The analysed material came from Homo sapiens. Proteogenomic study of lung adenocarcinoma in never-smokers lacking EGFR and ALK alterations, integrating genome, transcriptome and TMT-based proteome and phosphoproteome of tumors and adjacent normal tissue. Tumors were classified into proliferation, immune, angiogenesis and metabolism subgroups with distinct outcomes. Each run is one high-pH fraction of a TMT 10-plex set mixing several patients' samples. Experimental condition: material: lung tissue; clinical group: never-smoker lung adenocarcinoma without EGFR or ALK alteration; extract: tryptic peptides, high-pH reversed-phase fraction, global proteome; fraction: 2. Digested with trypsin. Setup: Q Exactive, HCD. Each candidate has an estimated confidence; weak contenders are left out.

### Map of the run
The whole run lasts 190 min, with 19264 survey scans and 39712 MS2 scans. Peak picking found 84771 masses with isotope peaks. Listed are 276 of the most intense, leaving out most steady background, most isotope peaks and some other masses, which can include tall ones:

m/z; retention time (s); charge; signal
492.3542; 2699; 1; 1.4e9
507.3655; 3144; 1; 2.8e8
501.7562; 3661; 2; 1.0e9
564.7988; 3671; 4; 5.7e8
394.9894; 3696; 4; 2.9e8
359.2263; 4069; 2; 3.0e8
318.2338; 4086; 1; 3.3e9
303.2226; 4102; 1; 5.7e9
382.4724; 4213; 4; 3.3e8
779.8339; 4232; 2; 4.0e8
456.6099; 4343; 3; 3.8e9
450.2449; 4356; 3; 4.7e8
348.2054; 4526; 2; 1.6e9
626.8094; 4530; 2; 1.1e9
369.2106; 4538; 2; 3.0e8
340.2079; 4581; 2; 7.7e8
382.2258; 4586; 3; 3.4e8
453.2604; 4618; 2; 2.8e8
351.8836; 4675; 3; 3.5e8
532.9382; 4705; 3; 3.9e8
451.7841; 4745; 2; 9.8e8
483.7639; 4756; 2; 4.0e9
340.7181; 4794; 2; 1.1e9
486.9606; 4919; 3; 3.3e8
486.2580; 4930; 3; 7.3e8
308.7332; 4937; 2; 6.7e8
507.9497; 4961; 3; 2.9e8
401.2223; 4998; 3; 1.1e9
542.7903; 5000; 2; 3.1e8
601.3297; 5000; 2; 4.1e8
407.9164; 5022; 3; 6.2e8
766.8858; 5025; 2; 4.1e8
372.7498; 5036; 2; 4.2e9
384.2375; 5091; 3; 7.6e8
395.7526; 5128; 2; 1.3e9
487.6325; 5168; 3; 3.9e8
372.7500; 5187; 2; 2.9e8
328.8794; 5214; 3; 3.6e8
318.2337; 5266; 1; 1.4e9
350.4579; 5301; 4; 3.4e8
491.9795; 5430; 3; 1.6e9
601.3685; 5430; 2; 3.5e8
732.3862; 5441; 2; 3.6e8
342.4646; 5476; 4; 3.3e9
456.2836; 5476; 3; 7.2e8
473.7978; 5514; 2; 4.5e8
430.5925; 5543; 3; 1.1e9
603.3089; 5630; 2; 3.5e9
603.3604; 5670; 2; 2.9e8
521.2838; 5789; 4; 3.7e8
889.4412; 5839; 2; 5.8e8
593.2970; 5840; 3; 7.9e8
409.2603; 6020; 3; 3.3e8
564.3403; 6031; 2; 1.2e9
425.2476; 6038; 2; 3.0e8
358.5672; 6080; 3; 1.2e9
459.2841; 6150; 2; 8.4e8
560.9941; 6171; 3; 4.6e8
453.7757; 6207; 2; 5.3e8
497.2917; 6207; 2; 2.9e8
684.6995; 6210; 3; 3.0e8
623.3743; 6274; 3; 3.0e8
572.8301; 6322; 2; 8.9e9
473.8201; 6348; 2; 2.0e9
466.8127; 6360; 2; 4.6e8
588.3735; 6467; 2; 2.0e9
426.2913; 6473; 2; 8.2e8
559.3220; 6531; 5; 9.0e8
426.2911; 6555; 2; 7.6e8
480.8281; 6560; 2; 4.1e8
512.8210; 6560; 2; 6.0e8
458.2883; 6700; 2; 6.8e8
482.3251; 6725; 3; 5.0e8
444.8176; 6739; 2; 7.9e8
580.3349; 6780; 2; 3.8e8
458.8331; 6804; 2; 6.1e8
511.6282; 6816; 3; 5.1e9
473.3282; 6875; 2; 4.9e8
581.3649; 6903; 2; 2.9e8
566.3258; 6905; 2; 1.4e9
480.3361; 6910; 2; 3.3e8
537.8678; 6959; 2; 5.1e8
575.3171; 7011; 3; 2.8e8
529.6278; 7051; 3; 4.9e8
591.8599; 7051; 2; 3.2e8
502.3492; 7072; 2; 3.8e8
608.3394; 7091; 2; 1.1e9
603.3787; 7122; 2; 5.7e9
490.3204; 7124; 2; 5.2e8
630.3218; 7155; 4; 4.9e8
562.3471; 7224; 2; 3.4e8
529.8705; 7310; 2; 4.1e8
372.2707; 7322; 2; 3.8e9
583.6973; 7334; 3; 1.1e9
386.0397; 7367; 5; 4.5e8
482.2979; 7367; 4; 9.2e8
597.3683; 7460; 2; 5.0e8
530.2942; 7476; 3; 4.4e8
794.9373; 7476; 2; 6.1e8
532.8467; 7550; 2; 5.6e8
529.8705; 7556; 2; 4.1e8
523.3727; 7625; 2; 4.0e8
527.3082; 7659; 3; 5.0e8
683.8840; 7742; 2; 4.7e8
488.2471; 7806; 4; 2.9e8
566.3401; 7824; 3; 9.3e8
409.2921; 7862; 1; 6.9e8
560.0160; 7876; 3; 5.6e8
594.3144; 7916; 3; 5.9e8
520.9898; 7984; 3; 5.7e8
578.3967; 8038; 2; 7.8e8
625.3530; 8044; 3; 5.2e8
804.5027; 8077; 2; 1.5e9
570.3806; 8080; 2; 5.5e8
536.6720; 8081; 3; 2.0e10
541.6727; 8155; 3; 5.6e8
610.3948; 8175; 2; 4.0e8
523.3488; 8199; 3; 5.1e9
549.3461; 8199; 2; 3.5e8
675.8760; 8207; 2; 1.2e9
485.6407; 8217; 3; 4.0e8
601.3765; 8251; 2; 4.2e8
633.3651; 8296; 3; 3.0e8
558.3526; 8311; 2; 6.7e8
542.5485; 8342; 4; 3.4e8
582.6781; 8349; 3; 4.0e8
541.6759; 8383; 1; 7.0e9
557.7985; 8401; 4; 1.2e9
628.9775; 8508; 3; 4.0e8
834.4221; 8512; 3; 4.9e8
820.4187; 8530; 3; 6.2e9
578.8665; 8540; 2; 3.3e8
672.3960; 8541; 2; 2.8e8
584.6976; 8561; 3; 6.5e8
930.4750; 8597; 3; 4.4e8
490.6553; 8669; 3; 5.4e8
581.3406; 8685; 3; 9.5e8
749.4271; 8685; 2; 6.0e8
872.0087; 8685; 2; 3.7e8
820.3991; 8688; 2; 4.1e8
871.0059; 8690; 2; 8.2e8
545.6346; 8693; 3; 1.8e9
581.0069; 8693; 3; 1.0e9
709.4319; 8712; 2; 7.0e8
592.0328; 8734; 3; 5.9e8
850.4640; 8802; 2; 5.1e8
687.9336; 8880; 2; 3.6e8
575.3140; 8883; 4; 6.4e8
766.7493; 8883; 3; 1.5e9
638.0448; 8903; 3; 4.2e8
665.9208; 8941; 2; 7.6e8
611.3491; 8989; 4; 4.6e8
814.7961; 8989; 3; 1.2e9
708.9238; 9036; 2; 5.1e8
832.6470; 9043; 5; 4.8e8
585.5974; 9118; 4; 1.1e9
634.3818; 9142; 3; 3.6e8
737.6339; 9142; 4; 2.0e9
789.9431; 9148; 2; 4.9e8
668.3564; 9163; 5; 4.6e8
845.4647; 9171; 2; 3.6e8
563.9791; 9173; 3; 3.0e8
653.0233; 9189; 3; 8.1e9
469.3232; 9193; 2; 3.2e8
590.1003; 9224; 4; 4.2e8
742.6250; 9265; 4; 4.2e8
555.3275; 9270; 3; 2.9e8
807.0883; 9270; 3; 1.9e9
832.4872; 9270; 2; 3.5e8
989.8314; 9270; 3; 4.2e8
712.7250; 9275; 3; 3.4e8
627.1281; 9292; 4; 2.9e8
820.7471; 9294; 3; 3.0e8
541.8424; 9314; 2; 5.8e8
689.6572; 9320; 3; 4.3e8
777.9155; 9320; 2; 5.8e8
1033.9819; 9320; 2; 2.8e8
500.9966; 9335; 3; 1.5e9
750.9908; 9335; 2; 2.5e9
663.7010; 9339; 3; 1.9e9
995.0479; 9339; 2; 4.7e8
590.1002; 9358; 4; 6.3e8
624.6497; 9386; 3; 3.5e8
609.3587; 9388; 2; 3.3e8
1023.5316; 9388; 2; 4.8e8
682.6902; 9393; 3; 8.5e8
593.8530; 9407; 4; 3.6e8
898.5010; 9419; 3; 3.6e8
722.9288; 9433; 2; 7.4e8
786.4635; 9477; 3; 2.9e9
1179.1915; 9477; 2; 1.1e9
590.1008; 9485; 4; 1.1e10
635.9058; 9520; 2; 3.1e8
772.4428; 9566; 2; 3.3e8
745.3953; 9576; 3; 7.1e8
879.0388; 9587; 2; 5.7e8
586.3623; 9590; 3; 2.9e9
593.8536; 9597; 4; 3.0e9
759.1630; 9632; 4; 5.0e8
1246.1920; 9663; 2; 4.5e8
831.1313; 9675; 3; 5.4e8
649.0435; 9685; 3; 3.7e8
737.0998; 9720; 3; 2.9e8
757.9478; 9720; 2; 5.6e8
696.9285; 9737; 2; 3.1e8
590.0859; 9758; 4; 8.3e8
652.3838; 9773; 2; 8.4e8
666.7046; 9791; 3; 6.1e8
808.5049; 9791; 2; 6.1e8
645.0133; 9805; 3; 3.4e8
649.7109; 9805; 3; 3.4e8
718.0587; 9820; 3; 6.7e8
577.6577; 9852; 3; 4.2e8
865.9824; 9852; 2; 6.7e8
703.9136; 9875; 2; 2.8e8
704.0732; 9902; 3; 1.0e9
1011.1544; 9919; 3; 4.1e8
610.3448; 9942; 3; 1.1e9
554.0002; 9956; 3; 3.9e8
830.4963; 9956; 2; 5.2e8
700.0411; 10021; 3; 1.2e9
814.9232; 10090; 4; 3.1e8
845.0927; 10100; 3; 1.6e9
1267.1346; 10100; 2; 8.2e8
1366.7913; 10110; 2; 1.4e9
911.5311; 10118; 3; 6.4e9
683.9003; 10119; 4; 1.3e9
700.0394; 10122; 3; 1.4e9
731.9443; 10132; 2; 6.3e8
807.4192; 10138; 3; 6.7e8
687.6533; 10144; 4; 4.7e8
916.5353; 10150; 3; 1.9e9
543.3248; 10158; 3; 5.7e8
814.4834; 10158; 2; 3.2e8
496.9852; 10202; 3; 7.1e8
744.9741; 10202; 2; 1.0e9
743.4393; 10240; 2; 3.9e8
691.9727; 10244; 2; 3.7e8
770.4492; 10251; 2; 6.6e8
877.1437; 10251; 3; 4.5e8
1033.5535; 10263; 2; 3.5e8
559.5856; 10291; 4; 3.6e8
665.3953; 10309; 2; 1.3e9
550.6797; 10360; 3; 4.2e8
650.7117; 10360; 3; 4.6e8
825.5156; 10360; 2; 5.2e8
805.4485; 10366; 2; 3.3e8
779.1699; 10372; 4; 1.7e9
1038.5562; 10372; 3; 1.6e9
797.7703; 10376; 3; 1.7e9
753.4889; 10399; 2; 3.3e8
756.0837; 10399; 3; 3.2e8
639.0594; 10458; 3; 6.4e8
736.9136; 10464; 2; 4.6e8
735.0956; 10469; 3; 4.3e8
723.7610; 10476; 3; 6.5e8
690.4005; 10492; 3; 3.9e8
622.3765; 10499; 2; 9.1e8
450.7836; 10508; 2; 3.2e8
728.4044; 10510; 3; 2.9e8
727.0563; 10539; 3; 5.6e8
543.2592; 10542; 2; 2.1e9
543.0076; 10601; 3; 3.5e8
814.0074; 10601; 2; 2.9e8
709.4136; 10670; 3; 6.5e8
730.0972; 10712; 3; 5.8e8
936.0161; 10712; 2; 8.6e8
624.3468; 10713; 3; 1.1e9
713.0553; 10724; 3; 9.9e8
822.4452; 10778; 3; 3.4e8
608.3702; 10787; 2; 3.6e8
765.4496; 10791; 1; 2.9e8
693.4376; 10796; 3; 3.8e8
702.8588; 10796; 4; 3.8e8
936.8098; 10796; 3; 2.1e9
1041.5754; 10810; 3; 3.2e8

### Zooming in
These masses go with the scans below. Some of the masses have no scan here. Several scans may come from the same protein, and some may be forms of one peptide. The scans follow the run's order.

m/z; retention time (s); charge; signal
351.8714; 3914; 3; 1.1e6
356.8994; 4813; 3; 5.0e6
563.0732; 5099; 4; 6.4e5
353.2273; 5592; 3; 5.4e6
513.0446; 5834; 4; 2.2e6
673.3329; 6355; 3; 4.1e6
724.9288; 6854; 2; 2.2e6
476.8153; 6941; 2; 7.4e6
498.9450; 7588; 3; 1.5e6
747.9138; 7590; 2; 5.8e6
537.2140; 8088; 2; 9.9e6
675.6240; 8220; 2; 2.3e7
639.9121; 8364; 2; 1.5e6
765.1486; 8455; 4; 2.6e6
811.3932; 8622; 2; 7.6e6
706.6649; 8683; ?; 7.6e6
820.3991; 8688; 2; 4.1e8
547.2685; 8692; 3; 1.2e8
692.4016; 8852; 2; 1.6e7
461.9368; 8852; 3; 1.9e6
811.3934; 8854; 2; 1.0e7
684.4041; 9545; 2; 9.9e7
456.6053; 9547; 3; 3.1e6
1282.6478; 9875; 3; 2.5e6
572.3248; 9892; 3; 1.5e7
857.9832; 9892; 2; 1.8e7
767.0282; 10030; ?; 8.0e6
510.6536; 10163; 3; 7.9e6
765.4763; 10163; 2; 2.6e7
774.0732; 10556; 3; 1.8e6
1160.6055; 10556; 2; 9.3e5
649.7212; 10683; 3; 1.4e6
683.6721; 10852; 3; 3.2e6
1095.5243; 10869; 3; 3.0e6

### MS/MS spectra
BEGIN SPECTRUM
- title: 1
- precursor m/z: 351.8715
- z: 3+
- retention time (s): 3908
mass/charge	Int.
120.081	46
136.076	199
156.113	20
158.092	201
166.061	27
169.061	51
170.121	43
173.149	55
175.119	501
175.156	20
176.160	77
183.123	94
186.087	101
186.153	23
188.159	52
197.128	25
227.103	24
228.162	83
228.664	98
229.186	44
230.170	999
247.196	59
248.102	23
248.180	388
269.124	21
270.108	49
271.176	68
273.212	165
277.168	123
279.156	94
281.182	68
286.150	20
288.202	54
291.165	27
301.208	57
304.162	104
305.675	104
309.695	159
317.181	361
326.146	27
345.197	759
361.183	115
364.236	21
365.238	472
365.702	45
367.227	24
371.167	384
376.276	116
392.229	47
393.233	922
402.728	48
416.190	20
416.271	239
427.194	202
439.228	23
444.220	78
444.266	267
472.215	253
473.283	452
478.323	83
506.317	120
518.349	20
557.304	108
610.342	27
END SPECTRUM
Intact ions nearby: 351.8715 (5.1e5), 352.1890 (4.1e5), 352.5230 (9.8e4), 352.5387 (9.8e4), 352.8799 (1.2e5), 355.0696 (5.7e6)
Top hit: [+229.1629]-DVHGQLR
Confidence: 0.90
Competing matches: none close
Fragment annotation:
230.170	tag ion
345.197	b1
175.119	y1
473.283	y4
444.266	b2
416.271	a2
158.092	y1-NH3
305.675	y5 2+
271.176	y2-NH3
288.202	y2
291.165	b3 2+
610.342	y5

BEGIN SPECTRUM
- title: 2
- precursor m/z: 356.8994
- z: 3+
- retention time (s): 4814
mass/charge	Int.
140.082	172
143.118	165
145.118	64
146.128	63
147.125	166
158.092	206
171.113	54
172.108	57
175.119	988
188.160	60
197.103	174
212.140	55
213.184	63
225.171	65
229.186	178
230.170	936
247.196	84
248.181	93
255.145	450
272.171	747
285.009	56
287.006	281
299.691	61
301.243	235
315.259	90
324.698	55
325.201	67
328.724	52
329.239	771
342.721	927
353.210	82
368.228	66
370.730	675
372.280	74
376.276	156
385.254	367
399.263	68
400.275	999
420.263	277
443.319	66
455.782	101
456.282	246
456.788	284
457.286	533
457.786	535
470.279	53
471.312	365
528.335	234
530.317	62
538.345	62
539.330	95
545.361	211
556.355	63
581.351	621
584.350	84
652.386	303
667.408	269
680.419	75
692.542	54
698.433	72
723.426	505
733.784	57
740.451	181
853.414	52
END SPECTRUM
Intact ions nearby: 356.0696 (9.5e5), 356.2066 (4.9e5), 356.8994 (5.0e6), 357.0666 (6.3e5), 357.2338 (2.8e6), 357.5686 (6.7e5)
Top hit: [+229.1629]-VAAGRLPR
Confidence: 0.99
Competing matches: none close
Fragment annotation:
400.275	b2
175.119	y1
230.170	tag ion
342.721	b5 2+
329.239	b1
272.171	y2
370.730	y7 2+
581.351	y5-NH3
723.426	y7-NH3
255.145	y2-NH3
385.254	y3
471.312	b3
652.386	y6-NH3
667.408	b5-NH3
301.243	a1
528.335	b4
158.092	y1-NH3
740.451	y7
372.280	a2
399.263	b6 2+
368.228	y3-NH3
443.319	a3
299.691	y5 2+

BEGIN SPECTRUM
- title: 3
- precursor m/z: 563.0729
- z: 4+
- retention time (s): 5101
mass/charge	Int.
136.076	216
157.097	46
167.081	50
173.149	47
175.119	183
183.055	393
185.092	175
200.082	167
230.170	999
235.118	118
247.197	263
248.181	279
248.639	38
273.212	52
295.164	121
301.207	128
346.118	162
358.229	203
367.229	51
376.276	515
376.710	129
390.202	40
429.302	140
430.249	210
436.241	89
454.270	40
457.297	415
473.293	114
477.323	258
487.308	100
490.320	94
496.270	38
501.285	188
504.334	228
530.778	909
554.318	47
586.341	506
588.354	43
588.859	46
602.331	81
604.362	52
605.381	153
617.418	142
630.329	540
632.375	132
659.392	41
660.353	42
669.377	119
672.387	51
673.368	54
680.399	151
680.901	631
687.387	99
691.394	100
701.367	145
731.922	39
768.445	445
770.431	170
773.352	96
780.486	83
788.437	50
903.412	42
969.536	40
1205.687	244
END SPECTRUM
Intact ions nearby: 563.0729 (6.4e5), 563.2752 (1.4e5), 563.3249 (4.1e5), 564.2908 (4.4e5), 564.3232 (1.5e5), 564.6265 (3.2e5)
Top hit: [+229.1629]-AGVETTTPSK[+229.1629]QSNNK[+229.1629]
Confidence: 0.99
Competing matches: none close
Fragment annotation:
230.170	tag ion
680.901	y8 2+
376.276	y1
586.341	b4
457.297	b3
358.229	b2
770.431	b6-H2O
429.302	a3
632.375	y7 2+
301.207	b1
669.377	b5-H2O
473.293	y2-NH3
691.394	y4
687.387	b5
490.320	y2
604.362	y3
273.212	a1
672.387	y8-NH3 2+
788.437	b6
588.859	y6 2+
659.392	a5
454.270	y8 3+

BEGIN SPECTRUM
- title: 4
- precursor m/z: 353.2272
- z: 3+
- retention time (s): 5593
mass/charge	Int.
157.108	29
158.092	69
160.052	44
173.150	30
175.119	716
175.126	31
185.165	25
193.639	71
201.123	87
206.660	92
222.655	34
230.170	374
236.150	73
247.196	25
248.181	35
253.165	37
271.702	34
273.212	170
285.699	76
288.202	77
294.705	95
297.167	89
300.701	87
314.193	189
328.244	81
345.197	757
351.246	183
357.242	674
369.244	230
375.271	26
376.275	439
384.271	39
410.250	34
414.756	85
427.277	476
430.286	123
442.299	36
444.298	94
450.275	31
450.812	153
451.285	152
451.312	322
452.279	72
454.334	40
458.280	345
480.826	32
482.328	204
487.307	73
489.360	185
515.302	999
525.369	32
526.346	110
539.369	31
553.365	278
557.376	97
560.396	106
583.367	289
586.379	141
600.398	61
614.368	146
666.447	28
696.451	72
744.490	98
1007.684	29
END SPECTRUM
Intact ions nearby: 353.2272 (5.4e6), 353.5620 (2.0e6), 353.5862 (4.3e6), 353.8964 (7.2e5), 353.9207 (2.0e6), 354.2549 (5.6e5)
Top hit: [+229.1629]-DLGVIRR
Confidence: 0.95
Competing matches: none close
Fragment annotation:
515.302	b3
345.197	b1
175.119	y1
357.242	y6 2+
427.277	y3-NH3
230.170	tag ion
458.280	b2
583.367	y5-NH3
314.193	y2-NH3
614.368	b4
586.379	a4
430.286	a2
526.346	y4-NH3
300.701	y5 2+
487.307	a3
696.451	y6-NH3
158.092	y1-NH3
600.398	y5
222.655	y3 2+
157.108	y1-H2O

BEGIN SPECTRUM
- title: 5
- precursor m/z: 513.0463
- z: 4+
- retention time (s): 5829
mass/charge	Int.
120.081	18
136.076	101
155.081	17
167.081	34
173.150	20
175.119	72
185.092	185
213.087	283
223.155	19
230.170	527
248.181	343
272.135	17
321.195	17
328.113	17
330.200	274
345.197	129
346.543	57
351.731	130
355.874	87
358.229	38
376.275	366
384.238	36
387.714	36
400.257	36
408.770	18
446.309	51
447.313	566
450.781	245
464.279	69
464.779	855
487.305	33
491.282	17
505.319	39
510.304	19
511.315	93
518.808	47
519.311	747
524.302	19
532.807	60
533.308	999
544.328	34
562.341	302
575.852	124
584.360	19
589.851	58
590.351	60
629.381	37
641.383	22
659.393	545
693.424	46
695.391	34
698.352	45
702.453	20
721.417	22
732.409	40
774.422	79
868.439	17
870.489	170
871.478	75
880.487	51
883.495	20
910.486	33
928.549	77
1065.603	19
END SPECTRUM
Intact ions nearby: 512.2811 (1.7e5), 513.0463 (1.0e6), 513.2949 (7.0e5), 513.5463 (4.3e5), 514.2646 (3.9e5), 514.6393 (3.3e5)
Top hit: [+229.1629]-DK[+229.1629]PEHIPDPDAK[+229.1629]
Confidence: 0.99
Competing matches: none close
Fragment annotation:
533.308	b5 2+
464.779	b4 2+
447.313	y2
659.393	y4
230.170	tag ion
376.275	y1
562.341	y3
213.087	int(PD)
330.200	y4 2+
185.092	int(PD-CO)
351.731	b2 2+
345.197	b1
355.874	b5 3+
774.422	y5
928.549	b4
871.478	y6
590.351	b6 2+ isotope
589.851	b6 2+
387.714	y5 2+
400.257	b3 2+
544.328	y3-H2O
641.383	y4-H2O
721.417	int(K[+229.1629]PEH)
702.453	b2
584.360	int(K[+229.1629]PE)
524.302	b5-H2O 2+
1065.603	b5
321.195	y4-H2O 2+
328.113	int(DPD)

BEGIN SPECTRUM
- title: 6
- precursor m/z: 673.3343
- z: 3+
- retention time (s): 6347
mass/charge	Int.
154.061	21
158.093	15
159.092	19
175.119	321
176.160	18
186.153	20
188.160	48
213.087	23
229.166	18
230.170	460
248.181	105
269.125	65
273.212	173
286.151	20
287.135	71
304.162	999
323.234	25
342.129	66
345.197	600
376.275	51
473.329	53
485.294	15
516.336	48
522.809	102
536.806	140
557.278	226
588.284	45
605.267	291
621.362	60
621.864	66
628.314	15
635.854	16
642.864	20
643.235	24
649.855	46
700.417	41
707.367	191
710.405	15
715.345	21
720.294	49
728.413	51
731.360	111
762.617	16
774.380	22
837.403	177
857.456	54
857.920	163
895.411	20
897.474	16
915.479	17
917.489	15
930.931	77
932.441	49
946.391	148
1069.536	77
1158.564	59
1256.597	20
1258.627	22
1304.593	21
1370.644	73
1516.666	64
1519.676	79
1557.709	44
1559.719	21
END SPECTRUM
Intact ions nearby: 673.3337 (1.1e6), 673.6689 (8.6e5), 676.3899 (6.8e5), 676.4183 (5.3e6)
Top hit: [+229.1629]-DPDASK[+229.1629]PEDWDER
Confidence: 0.99
Competing matches: none close
Fragment annotation:
304.162	y2
345.197	b1
230.170	tag ion
175.119	y1
605.267	y4
557.278	b3
707.367	b9 2+
837.403	y12 2+
857.920	b11 2+
946.391	y7
536.806	b6 2+
731.360	y10 2+
287.135	y2-NH3
342.129	int(PED)
728.413	int(PDASK[+229.1629])
720.294	y5
516.336	int(ASK[+229.1629])
649.855	b8 2+
643.235	int(PEDWD)
213.087	int(PD)
1559.719	y11-NH3
715.345	b5
286.151	y2-H2O
159.092	imm(W)
628.314	b4
158.093	y1-NH3

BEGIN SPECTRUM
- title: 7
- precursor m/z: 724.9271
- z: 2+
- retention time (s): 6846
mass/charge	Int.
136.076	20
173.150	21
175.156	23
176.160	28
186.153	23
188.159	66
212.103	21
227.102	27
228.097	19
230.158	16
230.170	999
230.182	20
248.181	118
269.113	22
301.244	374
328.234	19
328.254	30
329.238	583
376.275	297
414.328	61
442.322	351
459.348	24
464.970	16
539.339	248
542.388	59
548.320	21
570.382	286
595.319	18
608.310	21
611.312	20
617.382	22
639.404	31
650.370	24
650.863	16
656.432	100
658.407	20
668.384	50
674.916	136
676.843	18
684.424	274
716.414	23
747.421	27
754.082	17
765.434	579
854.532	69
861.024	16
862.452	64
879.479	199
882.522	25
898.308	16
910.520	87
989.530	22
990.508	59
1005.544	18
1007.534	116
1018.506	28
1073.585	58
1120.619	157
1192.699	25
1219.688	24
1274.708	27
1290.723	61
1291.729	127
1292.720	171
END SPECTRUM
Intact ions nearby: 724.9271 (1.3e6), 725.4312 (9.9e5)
Top hit: [+229.1629]-VIQNPEYK[+229.1629]
Confidence: 0.99
Competing matches: none close
Fragment annotation:
230.170	tag ion
329.238	b1
765.434	y4
301.244	a1
442.322	b2
376.275	y1
570.382	b3
684.424	b4
539.339	y2
879.479	y5
1120.619	y7
1007.534	y6
656.432	a4
910.520	b6
862.452	y5-NH3
414.328	a2
990.508	y6-NH3
542.388	a3
1073.585	b7
668.384	y3
227.102	int(PE)
747.421	y4-H2O
882.522	a6
650.370	y3-H2O
716.414	p-NH3 2+
989.530	y6-H2O
212.103	int(NP)
136.076	imm(Y)

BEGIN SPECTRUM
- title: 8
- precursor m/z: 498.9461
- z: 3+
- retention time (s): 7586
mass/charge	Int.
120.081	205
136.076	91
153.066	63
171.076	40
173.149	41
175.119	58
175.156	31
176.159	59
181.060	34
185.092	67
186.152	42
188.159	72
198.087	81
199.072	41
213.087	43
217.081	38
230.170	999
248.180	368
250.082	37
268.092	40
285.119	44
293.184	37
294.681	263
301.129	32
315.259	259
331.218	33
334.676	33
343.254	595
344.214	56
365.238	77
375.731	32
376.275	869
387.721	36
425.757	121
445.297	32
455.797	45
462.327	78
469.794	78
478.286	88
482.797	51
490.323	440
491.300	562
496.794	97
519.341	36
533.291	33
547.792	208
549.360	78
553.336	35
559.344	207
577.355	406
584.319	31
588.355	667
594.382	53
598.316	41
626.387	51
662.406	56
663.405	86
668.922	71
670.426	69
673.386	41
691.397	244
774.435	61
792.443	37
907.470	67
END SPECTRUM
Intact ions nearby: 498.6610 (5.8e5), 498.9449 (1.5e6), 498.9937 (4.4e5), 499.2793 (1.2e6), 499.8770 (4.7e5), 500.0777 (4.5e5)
Top hit: [+229.1629]-IFSNTDPDK[+229.1629]
Confidence: 0.99
Competing matches: none close
Fragment annotation:
230.170	tag ion
376.275	y1
588.355	y3
343.254	b1
491.300	y2
490.323	b2
577.355	b3
294.681	y3 2+
315.259	a1
691.397	b4
559.344	b3-H2O
120.081	imm(F)
663.405	a4
462.327	a2
549.360	a3
185.092	int(DP-CO)
907.470	b6
774.435	b5-H2O
213.087	int(DP)
673.386	b4-H2O
199.072	int(TD-H2O)
217.081	int(TD)
792.443	b5

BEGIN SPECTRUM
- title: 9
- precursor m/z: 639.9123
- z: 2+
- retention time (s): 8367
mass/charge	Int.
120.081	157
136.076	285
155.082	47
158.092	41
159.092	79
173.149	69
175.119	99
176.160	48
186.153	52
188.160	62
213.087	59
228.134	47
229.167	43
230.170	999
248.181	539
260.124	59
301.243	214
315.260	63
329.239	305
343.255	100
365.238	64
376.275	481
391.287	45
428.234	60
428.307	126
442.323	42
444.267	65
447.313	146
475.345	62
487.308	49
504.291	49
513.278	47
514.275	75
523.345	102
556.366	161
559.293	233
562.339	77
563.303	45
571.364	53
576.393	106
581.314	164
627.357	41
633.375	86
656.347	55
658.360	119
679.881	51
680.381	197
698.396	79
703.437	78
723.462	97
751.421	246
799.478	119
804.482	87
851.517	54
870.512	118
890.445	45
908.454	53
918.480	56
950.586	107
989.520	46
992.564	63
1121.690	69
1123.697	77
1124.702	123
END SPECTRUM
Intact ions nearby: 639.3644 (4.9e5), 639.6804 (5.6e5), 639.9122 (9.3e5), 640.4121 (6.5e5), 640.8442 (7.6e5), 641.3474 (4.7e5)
Top hit: [+229.1629]-VVQFTVK[+229.1629]
Confidence: 0.99
Competing matches: none close
Fragment annotation:
230.170	tag ion
376.275	y1
329.239	b1
301.243	a1
556.366	b3
120.081	imm(F)
428.307	b2
950.586	y6
576.393	y3
723.462	y4
804.482	b5
703.437	b4
475.345	y2
851.517	y5

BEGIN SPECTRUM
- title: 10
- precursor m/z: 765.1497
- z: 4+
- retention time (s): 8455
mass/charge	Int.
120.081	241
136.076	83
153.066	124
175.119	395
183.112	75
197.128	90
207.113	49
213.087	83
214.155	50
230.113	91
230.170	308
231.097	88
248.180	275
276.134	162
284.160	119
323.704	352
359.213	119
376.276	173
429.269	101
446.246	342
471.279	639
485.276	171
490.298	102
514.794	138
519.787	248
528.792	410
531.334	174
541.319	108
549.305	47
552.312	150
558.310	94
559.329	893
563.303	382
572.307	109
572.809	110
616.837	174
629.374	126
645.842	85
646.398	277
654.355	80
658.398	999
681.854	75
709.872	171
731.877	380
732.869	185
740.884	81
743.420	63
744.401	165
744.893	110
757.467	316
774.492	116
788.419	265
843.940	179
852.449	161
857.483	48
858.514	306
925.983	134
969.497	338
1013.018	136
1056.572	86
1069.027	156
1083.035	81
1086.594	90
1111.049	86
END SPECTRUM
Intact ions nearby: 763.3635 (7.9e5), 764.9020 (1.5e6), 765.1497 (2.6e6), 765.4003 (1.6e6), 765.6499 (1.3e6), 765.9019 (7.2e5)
Top hit: [+229.1629]-ESIVVM[+15.9949]ESSFQITEETQIDTTLRR
Confidence: 0.90
Competing matches: none close
Fragment annotation:
658.398	b4
559.329	b3
175.119	y1
731.877	y12 2+
323.704	y5 2+
446.246	b2
969.497	y16 2+
757.467	b5
230.170	tag ion
646.398	y5
788.419	y13 2+
120.081	imm(F)
843.940	y14-NH3 2+
616.837	y10 2+
531.334	a3
744.401	y6-NH3
276.134	int(FQ)
852.449	y14 2+
1069.027	y18-NH3 2+
552.312	y9 2+
1013.018	y17 2+
925.983	y15 2+
629.374	y5-NH3
359.213	b1
541.319	b3-H2O
230.113	int(TQ)
1086.594	y9-NH3
231.097	int(TE)
1056.572	b8-CH4SO
213.087	int(TE-H2O)
743.420	y6-H2O
857.483	y7-NH3

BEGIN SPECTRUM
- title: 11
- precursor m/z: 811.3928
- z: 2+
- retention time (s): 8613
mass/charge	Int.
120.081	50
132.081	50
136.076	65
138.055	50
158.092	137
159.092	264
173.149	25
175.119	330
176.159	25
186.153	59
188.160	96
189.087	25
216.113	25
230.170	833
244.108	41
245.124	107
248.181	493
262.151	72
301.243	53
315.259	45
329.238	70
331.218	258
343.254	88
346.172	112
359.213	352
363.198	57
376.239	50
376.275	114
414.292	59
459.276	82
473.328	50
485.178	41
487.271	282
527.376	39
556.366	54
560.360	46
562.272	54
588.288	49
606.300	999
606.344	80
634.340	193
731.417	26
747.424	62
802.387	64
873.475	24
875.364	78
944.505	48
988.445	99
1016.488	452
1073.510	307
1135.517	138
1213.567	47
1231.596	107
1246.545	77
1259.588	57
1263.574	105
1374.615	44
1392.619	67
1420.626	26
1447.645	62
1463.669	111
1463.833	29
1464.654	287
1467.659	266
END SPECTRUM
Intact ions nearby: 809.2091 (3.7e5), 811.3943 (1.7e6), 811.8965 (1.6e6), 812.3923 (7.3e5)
Top hit: [+229.1629]-EQFLDGD[-18.0106]GWTSR
Confidence: 0.45
Competing matches: [+229.1629]-EQFLD[-18.0106]GDGWTSR [0.45]
The peaks do not settle the modification site.
Fragment annotation for the first candidate:
606.300	y5
230.170	tag ion
1016.488	b7
359.213	b1
175.119	y1
1073.510	b8
487.271	b2
159.092	imm(W)
331.218	a1
634.340	b3
1135.517	y10
158.092	y1-NH3
346.172	y3-NH3
245.124	y2-NH3
1231.596	a9
1263.574	y11
988.445	y9
459.276	a2
606.344	a3
875.364	y8
1246.545	y11-NH3
262.151	y2
802.387	p-H2O 2+
747.424	b4
1259.588	b9
363.198	y3
120.081	imm(F)
588.288	y5-H2O
244.108	int(GW)
216.113	int(GW-CO)
189.087	int(TS)

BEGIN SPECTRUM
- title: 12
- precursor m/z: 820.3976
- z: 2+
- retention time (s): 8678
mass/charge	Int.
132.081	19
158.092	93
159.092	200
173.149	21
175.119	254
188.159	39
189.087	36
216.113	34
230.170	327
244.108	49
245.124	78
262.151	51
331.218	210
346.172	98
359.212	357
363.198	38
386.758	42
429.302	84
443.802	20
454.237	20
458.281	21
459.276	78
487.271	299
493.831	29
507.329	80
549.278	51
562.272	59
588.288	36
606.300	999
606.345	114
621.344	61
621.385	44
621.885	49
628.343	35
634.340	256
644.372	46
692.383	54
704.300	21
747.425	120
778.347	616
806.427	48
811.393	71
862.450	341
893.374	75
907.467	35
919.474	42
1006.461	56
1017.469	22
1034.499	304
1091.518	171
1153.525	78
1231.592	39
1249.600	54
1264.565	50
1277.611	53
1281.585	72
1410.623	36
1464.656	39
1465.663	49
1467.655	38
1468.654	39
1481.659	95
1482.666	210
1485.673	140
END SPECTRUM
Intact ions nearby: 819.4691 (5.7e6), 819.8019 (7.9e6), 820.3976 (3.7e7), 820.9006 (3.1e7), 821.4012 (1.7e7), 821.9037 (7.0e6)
Top hit: [+229.1629]-EQFLDGDGWTSR
Confidence: 0.99
Competing matches: none close
Fragment annotation:
606.300	y5
778.347	y7
359.212	b1
862.450	b5
230.170	tag ion
1034.499	b7
487.271	b2
634.340	b3
175.119	y1
331.218	a1
159.092	imm(W)
1091.518	b8
747.425	b4
606.345	a3
346.172	y3-NH3
158.092	y1-NH3
459.276	a2
1153.525	y10
245.124	y2-NH3
893.374	y8
1281.585	y11
811.393	p-H2O 2+
1006.461	y9
1249.600	a9
1277.611	b9
549.278	y4
262.151	y2
1264.565	y11-NH3
244.108	int(GW)
919.474	b6
363.198	y3
189.087	int(TS)
588.288	y5-H2O
216.113	int(GW-CO)
1017.469	b7-NH3
704.300	y6-NH3

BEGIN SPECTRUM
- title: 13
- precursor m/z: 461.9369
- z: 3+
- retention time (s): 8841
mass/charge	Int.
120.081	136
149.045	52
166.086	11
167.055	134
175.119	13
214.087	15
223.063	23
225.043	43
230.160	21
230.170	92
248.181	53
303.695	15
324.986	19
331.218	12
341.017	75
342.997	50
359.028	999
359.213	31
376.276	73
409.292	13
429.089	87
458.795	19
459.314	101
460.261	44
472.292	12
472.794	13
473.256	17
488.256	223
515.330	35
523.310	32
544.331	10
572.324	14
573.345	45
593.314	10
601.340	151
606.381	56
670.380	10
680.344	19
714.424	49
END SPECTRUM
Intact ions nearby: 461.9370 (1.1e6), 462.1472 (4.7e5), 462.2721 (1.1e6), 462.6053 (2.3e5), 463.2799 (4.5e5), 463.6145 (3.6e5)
Top hit: [+229.1629]-EELLFM[+15.9949]K[+229.1629]
Confidence: 0.99
Competing matches: none close
Fragment annotation:
488.256	b2
601.340	b3
120.081	imm(F)
459.314	y2-CH4SO
230.170	tag ion
376.276	y1
606.381	y3-CH4SO
714.424	b4
573.345	a3
460.261	a2
523.310	y2
359.213	b1
331.218	a1
670.380	y3

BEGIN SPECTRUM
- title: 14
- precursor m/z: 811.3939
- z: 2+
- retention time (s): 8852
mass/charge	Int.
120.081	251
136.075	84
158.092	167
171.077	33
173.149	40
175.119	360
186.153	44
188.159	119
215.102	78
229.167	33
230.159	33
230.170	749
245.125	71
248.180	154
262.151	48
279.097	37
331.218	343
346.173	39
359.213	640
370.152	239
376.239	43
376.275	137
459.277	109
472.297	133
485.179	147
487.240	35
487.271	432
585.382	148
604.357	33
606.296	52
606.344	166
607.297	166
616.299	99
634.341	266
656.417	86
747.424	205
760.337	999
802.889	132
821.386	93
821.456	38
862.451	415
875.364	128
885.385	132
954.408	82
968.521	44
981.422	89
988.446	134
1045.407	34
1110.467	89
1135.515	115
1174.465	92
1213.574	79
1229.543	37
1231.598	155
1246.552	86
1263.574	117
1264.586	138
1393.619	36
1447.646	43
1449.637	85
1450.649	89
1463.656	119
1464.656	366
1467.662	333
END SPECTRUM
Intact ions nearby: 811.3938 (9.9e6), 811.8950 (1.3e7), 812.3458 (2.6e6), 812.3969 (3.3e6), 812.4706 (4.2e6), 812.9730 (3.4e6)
Against scan 12, this peptide measures about 18.01 Da lighter. The peaks in common include scan 12's b1, b2, b3, b4, b5, y1, y2 and y5. Moved by the same mass: scan 12's y7 to 760.337, y8 to 875.364, y9 to 988.446, y10 to 1135.515, y11 to 1263.574.
Top hit: [+229.1629]-EQFLDGD[-18.0106]GWTSR
Confidence: 0.90
Competing matches: none close
Fragment annotation:
760.337	y7
230.170	tag ion
359.213	b1
487.271	b2
862.451	b5
175.119	y1
331.218	a1
634.341	b3
120.081	imm(F)
747.424	b4
158.092	y1-NH3
606.344	a3
1264.586	y11 isotope
988.446	y9
875.364	y8
1263.574	y11
1135.515	y10
459.277	a2
1246.552	y11-NH3
245.125	y2-NH3
606.296	y5
262.151	y2
346.173	y3-NH3

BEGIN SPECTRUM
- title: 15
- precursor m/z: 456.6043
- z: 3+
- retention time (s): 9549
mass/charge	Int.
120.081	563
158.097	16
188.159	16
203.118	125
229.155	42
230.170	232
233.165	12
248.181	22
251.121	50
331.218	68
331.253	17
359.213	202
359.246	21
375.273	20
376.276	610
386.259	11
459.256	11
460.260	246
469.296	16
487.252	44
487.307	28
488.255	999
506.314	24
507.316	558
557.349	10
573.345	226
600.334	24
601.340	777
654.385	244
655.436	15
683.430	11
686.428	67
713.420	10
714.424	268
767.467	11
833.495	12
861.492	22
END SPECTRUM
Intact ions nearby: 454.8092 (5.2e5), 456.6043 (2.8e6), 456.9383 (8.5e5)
Compared with scan 13, the neutral mass is about 16.00 Da lighter. The peaks in common include that scan's b1, b2, b3, b4 and y1. Moved by the same mass: that scan's y2 to 507.316, y3 to 654.385.
Top hit: [+229.1629]-EELLFMK[+229.1629]
Confidence: 0.99
Competing matches: none close
Fragment annotation:
488.255	b2
601.340	b3
376.276	y1
120.081	imm(F)
507.316	y2
714.424	b4
460.260	a2
654.385	y3
230.170	tag ion
573.345	a3
359.213	b1
331.218	a1
686.428	a4
861.492	b5
359.246	y1-NH3
833.495	a5
767.467	y4

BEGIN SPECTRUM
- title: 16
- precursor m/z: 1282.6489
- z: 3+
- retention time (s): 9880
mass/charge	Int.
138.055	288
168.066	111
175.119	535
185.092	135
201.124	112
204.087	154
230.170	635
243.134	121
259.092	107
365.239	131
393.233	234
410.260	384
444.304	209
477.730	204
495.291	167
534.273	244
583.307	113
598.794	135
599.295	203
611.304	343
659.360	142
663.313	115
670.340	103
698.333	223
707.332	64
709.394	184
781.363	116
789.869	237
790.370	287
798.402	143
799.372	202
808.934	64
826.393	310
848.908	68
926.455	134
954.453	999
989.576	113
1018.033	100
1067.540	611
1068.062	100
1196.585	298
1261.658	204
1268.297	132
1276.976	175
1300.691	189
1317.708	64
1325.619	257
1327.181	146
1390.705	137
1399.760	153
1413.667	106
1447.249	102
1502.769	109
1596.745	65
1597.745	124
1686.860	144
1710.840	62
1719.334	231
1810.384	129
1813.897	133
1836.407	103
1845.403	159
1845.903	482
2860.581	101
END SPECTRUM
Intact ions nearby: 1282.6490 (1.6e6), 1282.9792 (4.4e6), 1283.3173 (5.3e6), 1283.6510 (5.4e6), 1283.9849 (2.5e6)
Top hit: [+229.1629]-YW[+31.9898]SQQIEESTTVVTTQSAEVGAAETTLTELRR
Confidence: 0.40
Competing matches: none close
Fragment annotation:
954.453	b5
230.170	tag ion
1067.540	b6
175.119	y1
611.304	b2
826.393	b4
1196.585	b7
1325.619	b8
393.233	b1
698.333	b3
444.304	y3
1300.691	y12-NH3
1276.976	p-NH3 3+
495.291	y8 2+
1399.760	y13-NH3
1686.860	y16-NH3
798.402	a4
659.360	y12 2+
926.455	a5
365.239	a1
1597.745	b11-H2O isotope
243.134	int(IE)
989.576	y8
583.307	a2
201.124	int(TV)
259.092	int(EE)
1836.407	b31 2+
670.340	a3
1596.745	b11-H2O
1317.708	y12
808.934	y15 2+

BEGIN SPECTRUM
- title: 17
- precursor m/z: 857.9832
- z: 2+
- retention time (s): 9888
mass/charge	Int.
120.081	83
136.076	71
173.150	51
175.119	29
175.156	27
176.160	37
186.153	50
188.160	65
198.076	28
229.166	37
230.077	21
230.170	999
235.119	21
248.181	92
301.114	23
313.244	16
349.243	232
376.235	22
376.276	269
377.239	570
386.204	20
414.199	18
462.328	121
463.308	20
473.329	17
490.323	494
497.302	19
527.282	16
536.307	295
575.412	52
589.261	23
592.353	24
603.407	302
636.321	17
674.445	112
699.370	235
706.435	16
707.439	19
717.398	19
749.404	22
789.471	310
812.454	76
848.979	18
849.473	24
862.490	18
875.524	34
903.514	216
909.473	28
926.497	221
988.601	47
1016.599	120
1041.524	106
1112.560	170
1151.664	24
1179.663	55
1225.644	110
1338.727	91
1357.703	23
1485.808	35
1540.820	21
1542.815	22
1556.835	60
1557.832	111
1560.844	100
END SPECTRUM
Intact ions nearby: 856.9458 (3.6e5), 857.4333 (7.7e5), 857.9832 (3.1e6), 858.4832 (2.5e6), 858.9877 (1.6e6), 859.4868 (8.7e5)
Top hit: [+229.1629]-FLLADNLYC[+57.0215]K[+229.1629]
Confidence: 0.99
Competing matches: none close
Fragment annotation:
230.170	tag ion
377.239	b1
490.323	b2
789.471	b5
603.407	b3
536.307	y2
376.276	y1
699.370	y3
349.243	a1
926.497	y5
903.514	b6
1112.560	y7
462.328	a2
1016.599	b7
674.445	b4
1225.644	y8
1041.524	y6
1338.727	y9
120.081	imm(F)
812.454	y4
136.076	imm(Y)
1179.663	b8
575.412	a3
988.601	a7
875.524	a6
909.473	y5-NH3
849.473	p-NH3 2+
1151.664	a8
301.114	int(ADN)
230.077	int(DN)
414.199	int(LADN)
848.979	p-H2O 2+

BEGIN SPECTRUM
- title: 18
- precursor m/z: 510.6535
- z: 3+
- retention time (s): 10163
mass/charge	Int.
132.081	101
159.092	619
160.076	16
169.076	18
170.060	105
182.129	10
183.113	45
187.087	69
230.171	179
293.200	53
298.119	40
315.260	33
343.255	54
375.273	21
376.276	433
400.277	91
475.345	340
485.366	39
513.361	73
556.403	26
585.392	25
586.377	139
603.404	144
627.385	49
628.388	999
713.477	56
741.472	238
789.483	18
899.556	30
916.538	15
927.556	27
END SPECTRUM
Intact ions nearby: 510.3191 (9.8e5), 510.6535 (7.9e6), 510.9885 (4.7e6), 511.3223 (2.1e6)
Top hit: [+229.1629]-LGLDLWQVK[+229.1629]
Confidence: 0.99
Competing matches: none close
Fragment annotation:
628.388	b4
159.092	imm(W)
376.276	y1
475.345	y2
741.472	b5
230.171	tag ion
603.404	y3
586.377	y3-NH3
400.277	b2
513.361	b3
713.477	a5
343.255	b1
485.366	a3
315.260	a1
899.556	a6
927.556	b6
585.392	y3-H2O
789.483	y4

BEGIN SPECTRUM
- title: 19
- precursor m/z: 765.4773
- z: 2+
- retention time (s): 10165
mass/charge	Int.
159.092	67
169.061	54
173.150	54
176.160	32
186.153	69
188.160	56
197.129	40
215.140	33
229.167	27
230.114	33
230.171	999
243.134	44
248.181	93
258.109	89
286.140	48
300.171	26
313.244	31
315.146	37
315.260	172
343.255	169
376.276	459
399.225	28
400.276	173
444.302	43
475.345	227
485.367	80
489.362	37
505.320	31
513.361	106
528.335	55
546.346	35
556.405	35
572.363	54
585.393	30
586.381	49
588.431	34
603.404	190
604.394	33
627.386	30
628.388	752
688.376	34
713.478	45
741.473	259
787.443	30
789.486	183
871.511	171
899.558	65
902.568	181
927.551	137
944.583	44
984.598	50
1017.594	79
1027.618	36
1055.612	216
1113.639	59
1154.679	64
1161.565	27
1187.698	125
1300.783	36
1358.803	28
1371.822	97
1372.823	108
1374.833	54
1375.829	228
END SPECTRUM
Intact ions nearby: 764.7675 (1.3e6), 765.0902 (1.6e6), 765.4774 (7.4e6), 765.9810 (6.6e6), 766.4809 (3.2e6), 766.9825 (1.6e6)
The same neutral mass as scan 18, in a different charge state and at about the same time. Shared peaks include scan 18's b3, b4, b5, b6, y1, y2, y3 and y4.
Top hit: [+229.1629]-LGLDLWQVK[+229.1629]
Confidence: 0.99
Competing matches: none close
Fragment annotation:
230.171	tag ion
628.388	b4
376.276	y1
741.473	b5
475.345	y2
1055.612	b7
603.404	y3
789.486	y4
902.568	y5
400.276	b2
315.260	a1
343.255	b1
927.551	b6
1187.698	y8
513.361	b3
485.367	a3
1017.594	y6
159.092	imm(W)
899.558	a6
1154.679	b8
586.381	y3-NH3
286.140	int(GLD)
713.478	a5
315.146	int(WQ)
1027.618	a7
585.393	y3-H2O
399.225	int(GLDL)
300.171	int(LW)

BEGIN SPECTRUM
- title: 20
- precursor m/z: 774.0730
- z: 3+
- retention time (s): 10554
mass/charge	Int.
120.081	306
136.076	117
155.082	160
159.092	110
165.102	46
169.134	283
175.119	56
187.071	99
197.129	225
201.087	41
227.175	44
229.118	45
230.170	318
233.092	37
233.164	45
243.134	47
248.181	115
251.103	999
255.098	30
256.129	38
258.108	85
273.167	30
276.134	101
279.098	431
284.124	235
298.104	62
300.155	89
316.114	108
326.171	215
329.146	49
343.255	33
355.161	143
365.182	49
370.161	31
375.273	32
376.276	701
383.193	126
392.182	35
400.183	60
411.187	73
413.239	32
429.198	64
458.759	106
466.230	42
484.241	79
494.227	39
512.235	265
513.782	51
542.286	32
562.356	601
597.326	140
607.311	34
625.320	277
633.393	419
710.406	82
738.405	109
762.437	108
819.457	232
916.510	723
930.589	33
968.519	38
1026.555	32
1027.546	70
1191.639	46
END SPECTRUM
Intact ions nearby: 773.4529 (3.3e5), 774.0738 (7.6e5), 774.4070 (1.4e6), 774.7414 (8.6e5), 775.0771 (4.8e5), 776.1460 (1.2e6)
Top hit: DYIPVEGELLFQPGEAWK[+229.1629]
Confidence: 0.99
Competing matches: none close
Fragment annotation:
251.103	a2
916.510	y6
376.276	y1
562.356	y2
279.098	b2
633.393	y3
230.170	tag ion
120.081	imm(F)
169.134	int(PV-CO)
625.320	int(PVEGEL)
512.235	int(PVEGE)
284.124	int(PGE)
819.457	y5
197.129	int(PV)
326.171	int(PVE)
155.082	int(PG)
355.161	int(PGEA)
383.193	int(PVEG)
136.076	imm(Y)
159.092	imm(W)
762.437	y4
316.114	int(EGE)
458.759	y6 2+
276.134	int(FQ)
187.071	int(EG)
300.155	int(GEL)
258.108	int(GEA)
1027.546	y7-NH3
429.198	int(EGEL)
298.104	int(EGE-H2O)
513.782	y7-H2O 2+
243.134	int(EL)
1191.639	y8
229.118	int(VE)
227.175	int(LL)
201.087	int(EA)
392.182	b3
1026.555	y7-H2O
413.239	int(GELL)
273.167	y2-NH3 2+

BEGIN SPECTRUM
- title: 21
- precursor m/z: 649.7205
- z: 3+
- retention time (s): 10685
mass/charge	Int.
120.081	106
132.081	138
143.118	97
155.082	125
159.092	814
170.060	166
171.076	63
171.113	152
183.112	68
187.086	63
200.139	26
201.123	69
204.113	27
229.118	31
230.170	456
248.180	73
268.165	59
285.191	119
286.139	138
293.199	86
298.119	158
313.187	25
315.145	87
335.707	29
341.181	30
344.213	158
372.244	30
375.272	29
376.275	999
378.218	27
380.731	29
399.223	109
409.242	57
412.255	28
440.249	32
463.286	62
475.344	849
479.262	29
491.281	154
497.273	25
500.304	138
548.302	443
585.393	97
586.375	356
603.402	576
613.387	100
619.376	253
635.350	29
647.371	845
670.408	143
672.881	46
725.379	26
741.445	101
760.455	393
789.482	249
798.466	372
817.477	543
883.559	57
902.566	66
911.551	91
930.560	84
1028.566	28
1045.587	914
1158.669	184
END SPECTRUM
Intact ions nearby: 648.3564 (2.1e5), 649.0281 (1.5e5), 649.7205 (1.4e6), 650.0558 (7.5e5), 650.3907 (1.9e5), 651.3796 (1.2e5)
Compared with scan 19, the neutral mass is about 417.20 Da heavier. Recurring here: that scan's y1, y2, y3, y4 and y5. Moved by the same mass: that scan's b1 to 760.455 (b5 here), b2 to 817.477 (b6 here), b3 to 930.560 (b7 here), b4 to 1045.587 (b8 here), b5 to 1158.669 (b9 here).
Top hit: [+229.1629]-NFGVLGLDLWQVK[+229.1629]
Confidence: 0.99
Competing matches: none close
Fragment annotation:
376.275	y1
1045.587	b8
475.344	y2
647.371	b4
159.092	imm(W)
603.402	y3
817.477	b6
230.170	tag ion
548.302	b3
760.455	b5
586.375	y3-NH3
619.376	a4
789.482	y4
1158.669	b9
344.213	b1
491.281	b2
171.113	int(LG)
286.139	int(GLD)
399.223	int(LGLD)
120.081	imm(F)
585.393	y3-H2O
143.118	int(LG-CO)
315.145	int(WQ)
930.560	b7
201.123	int(LD-CO)
902.566	y5
463.286	a2
229.118	int(LD)
1028.566	b8-NH3

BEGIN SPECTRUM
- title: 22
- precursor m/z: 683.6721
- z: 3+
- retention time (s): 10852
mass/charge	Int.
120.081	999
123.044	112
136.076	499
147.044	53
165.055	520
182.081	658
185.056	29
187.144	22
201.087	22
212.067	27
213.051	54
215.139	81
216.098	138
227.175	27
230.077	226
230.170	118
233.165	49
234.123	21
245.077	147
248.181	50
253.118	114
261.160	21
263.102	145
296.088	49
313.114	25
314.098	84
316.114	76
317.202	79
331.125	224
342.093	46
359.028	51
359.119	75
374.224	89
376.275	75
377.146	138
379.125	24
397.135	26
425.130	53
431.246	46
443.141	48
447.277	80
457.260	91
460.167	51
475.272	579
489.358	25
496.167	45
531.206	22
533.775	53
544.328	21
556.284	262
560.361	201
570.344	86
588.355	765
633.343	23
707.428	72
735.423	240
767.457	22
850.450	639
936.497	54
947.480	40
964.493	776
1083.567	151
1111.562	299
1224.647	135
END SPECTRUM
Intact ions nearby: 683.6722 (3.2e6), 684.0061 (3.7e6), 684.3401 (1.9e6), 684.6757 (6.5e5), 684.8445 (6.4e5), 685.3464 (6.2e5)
Top hit: [+229.1629]-SGTIFDNFLITNDEAY
Confidence: 0.99
Competing matches: none close
Fragment annotation:
120.081	imm(F)
964.493	b7
588.355	b4
182.081	y1
850.450	b6
475.272	b3
136.076	imm(Y)
1111.562	b8
735.423	b5
230.077	int(DN)
331.125	int(TND)
560.361	a4
1083.567	a8
245.077	int(DE)
263.102	int(FD)
216.098	int(TN)
377.146	int(FDN)
1224.647	b9
230.170	tag ion
253.118	y2
457.260	b3-H2O
374.224	b2
570.344	b4-H2O
215.139	int(TI)
447.277	a3
317.202	b1
316.114	int(DEA)
359.119	int(NDE)
707.428	a5
936.497	a7
460.167	int(TNDE)
233.165	int(IF-CO)
227.175	int(LI)
313.114	int(TND-H2O)
187.144	int(TI-CO)
201.087	int(EA)
261.160	int(IF)

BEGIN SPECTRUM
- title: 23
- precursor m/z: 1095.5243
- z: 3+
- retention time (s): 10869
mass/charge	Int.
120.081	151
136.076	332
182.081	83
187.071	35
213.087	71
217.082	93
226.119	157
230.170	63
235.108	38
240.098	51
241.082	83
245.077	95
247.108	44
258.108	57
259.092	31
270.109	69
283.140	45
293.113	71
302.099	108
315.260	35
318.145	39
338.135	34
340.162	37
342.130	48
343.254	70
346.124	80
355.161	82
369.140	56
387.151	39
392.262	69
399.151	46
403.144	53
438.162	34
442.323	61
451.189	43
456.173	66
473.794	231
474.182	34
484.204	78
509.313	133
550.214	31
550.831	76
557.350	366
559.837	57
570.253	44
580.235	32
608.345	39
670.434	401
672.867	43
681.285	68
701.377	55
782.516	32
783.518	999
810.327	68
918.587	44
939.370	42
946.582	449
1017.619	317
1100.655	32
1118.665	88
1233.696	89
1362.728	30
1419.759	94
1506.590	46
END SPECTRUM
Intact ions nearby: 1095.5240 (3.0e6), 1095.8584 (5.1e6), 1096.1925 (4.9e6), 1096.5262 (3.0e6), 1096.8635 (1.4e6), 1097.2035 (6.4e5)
Top hit: [+229.1629]-IVDILYATDEGFVIPDEGGPQEEQEEY
Confidence: 0.99
Competing matches: none close
Fragment annotation:
783.518	b5
946.582	b6
670.434	b4
557.350	b3
136.076	imm(Y)
1017.619	b7
226.119	int(PQ)
120.081	imm(F)
302.099	int(DEG)
245.077	int(DE)
1419.759	b11
217.082	int(TD)
1233.696	b9
1118.665	b8
182.081	y1
241.082	int(EE-H2O)
355.161	int(PQE)
346.124	int(TDE)
484.204	int(PQEE)
293.113	y2-H2O
213.087	int(PD)
343.254	b1
456.173	int(PDEGG)
230.170	tag ion
442.323	b2
258.108	int(QE)
369.140	int(QEE-H2O)
403.144	int(TDEG)
240.098	int(QE-H2O)
342.130	int(PDE)
1506.590	y13
399.151	int(PDEG)
283.140	int(GPQ)
918.587	a6
387.151	int(QEE)
235.108	int(YA)
340.162	int(GGPQ)
315.260	a1
187.071	int(EG)
1100.655	b8-H2O
550.214	y4-H2O
259.092	int(EE)
1362.728	b10

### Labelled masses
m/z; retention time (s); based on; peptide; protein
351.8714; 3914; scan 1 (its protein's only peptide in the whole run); [+229.1629]-DVHGQLR; ELP6 (rests on one peptide)
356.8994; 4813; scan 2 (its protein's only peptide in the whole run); [+229.1629]-VAAGRLPR; MCM2 (rests on one peptide)
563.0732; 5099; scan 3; [+229.1629]-AGVETTTPSK[+229.1629]QSNNK[+229.1629]; IGLC2 (or a close relative)
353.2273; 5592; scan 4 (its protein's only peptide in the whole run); [+229.1629]-DLGVIRR; LYRM4 (rests on one peptide)
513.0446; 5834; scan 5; [+229.1629]-DK[+229.1629]PEHIPDPDAK[+229.1629]; CALR
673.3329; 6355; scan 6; [+229.1629]-DPDASK[+229.1629]PEDWDER; CALR
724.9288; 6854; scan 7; [+229.1629]-VIQNPEYK[+229.1629]; CALR
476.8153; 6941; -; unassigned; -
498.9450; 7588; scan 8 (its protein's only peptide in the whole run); [+229.1629]-IFSNTDPDK[+229.1629]; LACTB2 (rests on one peptide)
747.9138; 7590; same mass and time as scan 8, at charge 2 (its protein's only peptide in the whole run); [+229.1629]-IFSNTDPDK[+229.1629]; LACTB2 (rests on one peptide)
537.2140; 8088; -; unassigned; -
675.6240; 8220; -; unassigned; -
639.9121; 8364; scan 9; [+229.1629]-VVQFTVK[+229.1629]; CALR
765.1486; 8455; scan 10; [+229.1629]-ESIVVM[+15.9949]ESSFQITEETQIDTTLRR; ITGB4
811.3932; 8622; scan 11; [+229.1629]-EQFLDGD[-18.0106]GWTSR (site uncertain); CALR
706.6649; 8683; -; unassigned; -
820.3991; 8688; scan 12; [+229.1629]-EQFLDGDGWTSR; CALR
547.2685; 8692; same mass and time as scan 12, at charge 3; [+229.1629]-EQFLDGDGWTSR; CALR
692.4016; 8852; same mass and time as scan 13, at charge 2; [+229.1629]-EELLFM[+15.9949]K[+229.1629]; KRT18 (or a close relative)
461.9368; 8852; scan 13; [+229.1629]-EELLFM[+15.9949]K[+229.1629]; KRT18 (or a close relative)
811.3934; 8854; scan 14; [+229.1629]-EQFLDGD[-18.0106]GWTSR; CALR
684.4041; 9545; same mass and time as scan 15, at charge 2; [+229.1629]-EELLFMK[+229.1629]; KRT18 (or a close relative)
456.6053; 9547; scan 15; [+229.1629]-EELLFMK[+229.1629]; KRT18 (or a close relative)
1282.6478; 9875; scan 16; [+229.1629]-YW[+31.9898]SQQIEESTTVVTTQSAEVGAAETTLTELRR (only a guess); KRT18 (or a close relative), if the peptide is right
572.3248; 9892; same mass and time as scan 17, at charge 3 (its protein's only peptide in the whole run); [+229.1629]-FLLADNLYC[+57.0215]K[+229.1629]; VBP1 (rests on one peptide)
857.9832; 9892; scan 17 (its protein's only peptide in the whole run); [+229.1629]-FLLADNLYC[+57.0215]K[+229.1629]; VBP1 (rests on one peptide)
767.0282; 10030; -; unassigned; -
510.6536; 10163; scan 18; [+229.1629]-LGLDLWQVK[+229.1629]; CALR
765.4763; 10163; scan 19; [+229.1629]-LGLDLWQVK[+229.1629]; CALR
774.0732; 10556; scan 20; DYIPVEGELLFQPGEAWK[+229.1629]; ITGB4
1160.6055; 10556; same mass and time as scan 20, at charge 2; DYIPVEGELLFQPGEAWK[+229.1629]; ITGB4
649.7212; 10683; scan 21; [+229.1629]-NFGVLGLDLWQVK[+229.1629]; CALR
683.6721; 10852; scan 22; [+229.1629]-SGTIFDNFLITNDEAY; CALR
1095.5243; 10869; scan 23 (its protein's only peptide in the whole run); [+229.1629]-IVDILYATDEGFVIPDEGGPQEEQEEY; MAPRE1 (rests on one peptide)

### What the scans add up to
- Scans 5, 6, 7, 9, 11, 12, 14, 18, 19, 21 and 22: 8 peptides of Calreticulin (CALR, P27797). These scans cover residues 25-36, 92-98, 210-222, 237-248, 265-272 and 310-338 of its 417 residues.
- Scans 10 and 20: 2 peptides of Integrin beta-4 (ITGB4, P16144). These scans cover residues 75-98 and 1038-1055 of its 1822 residues.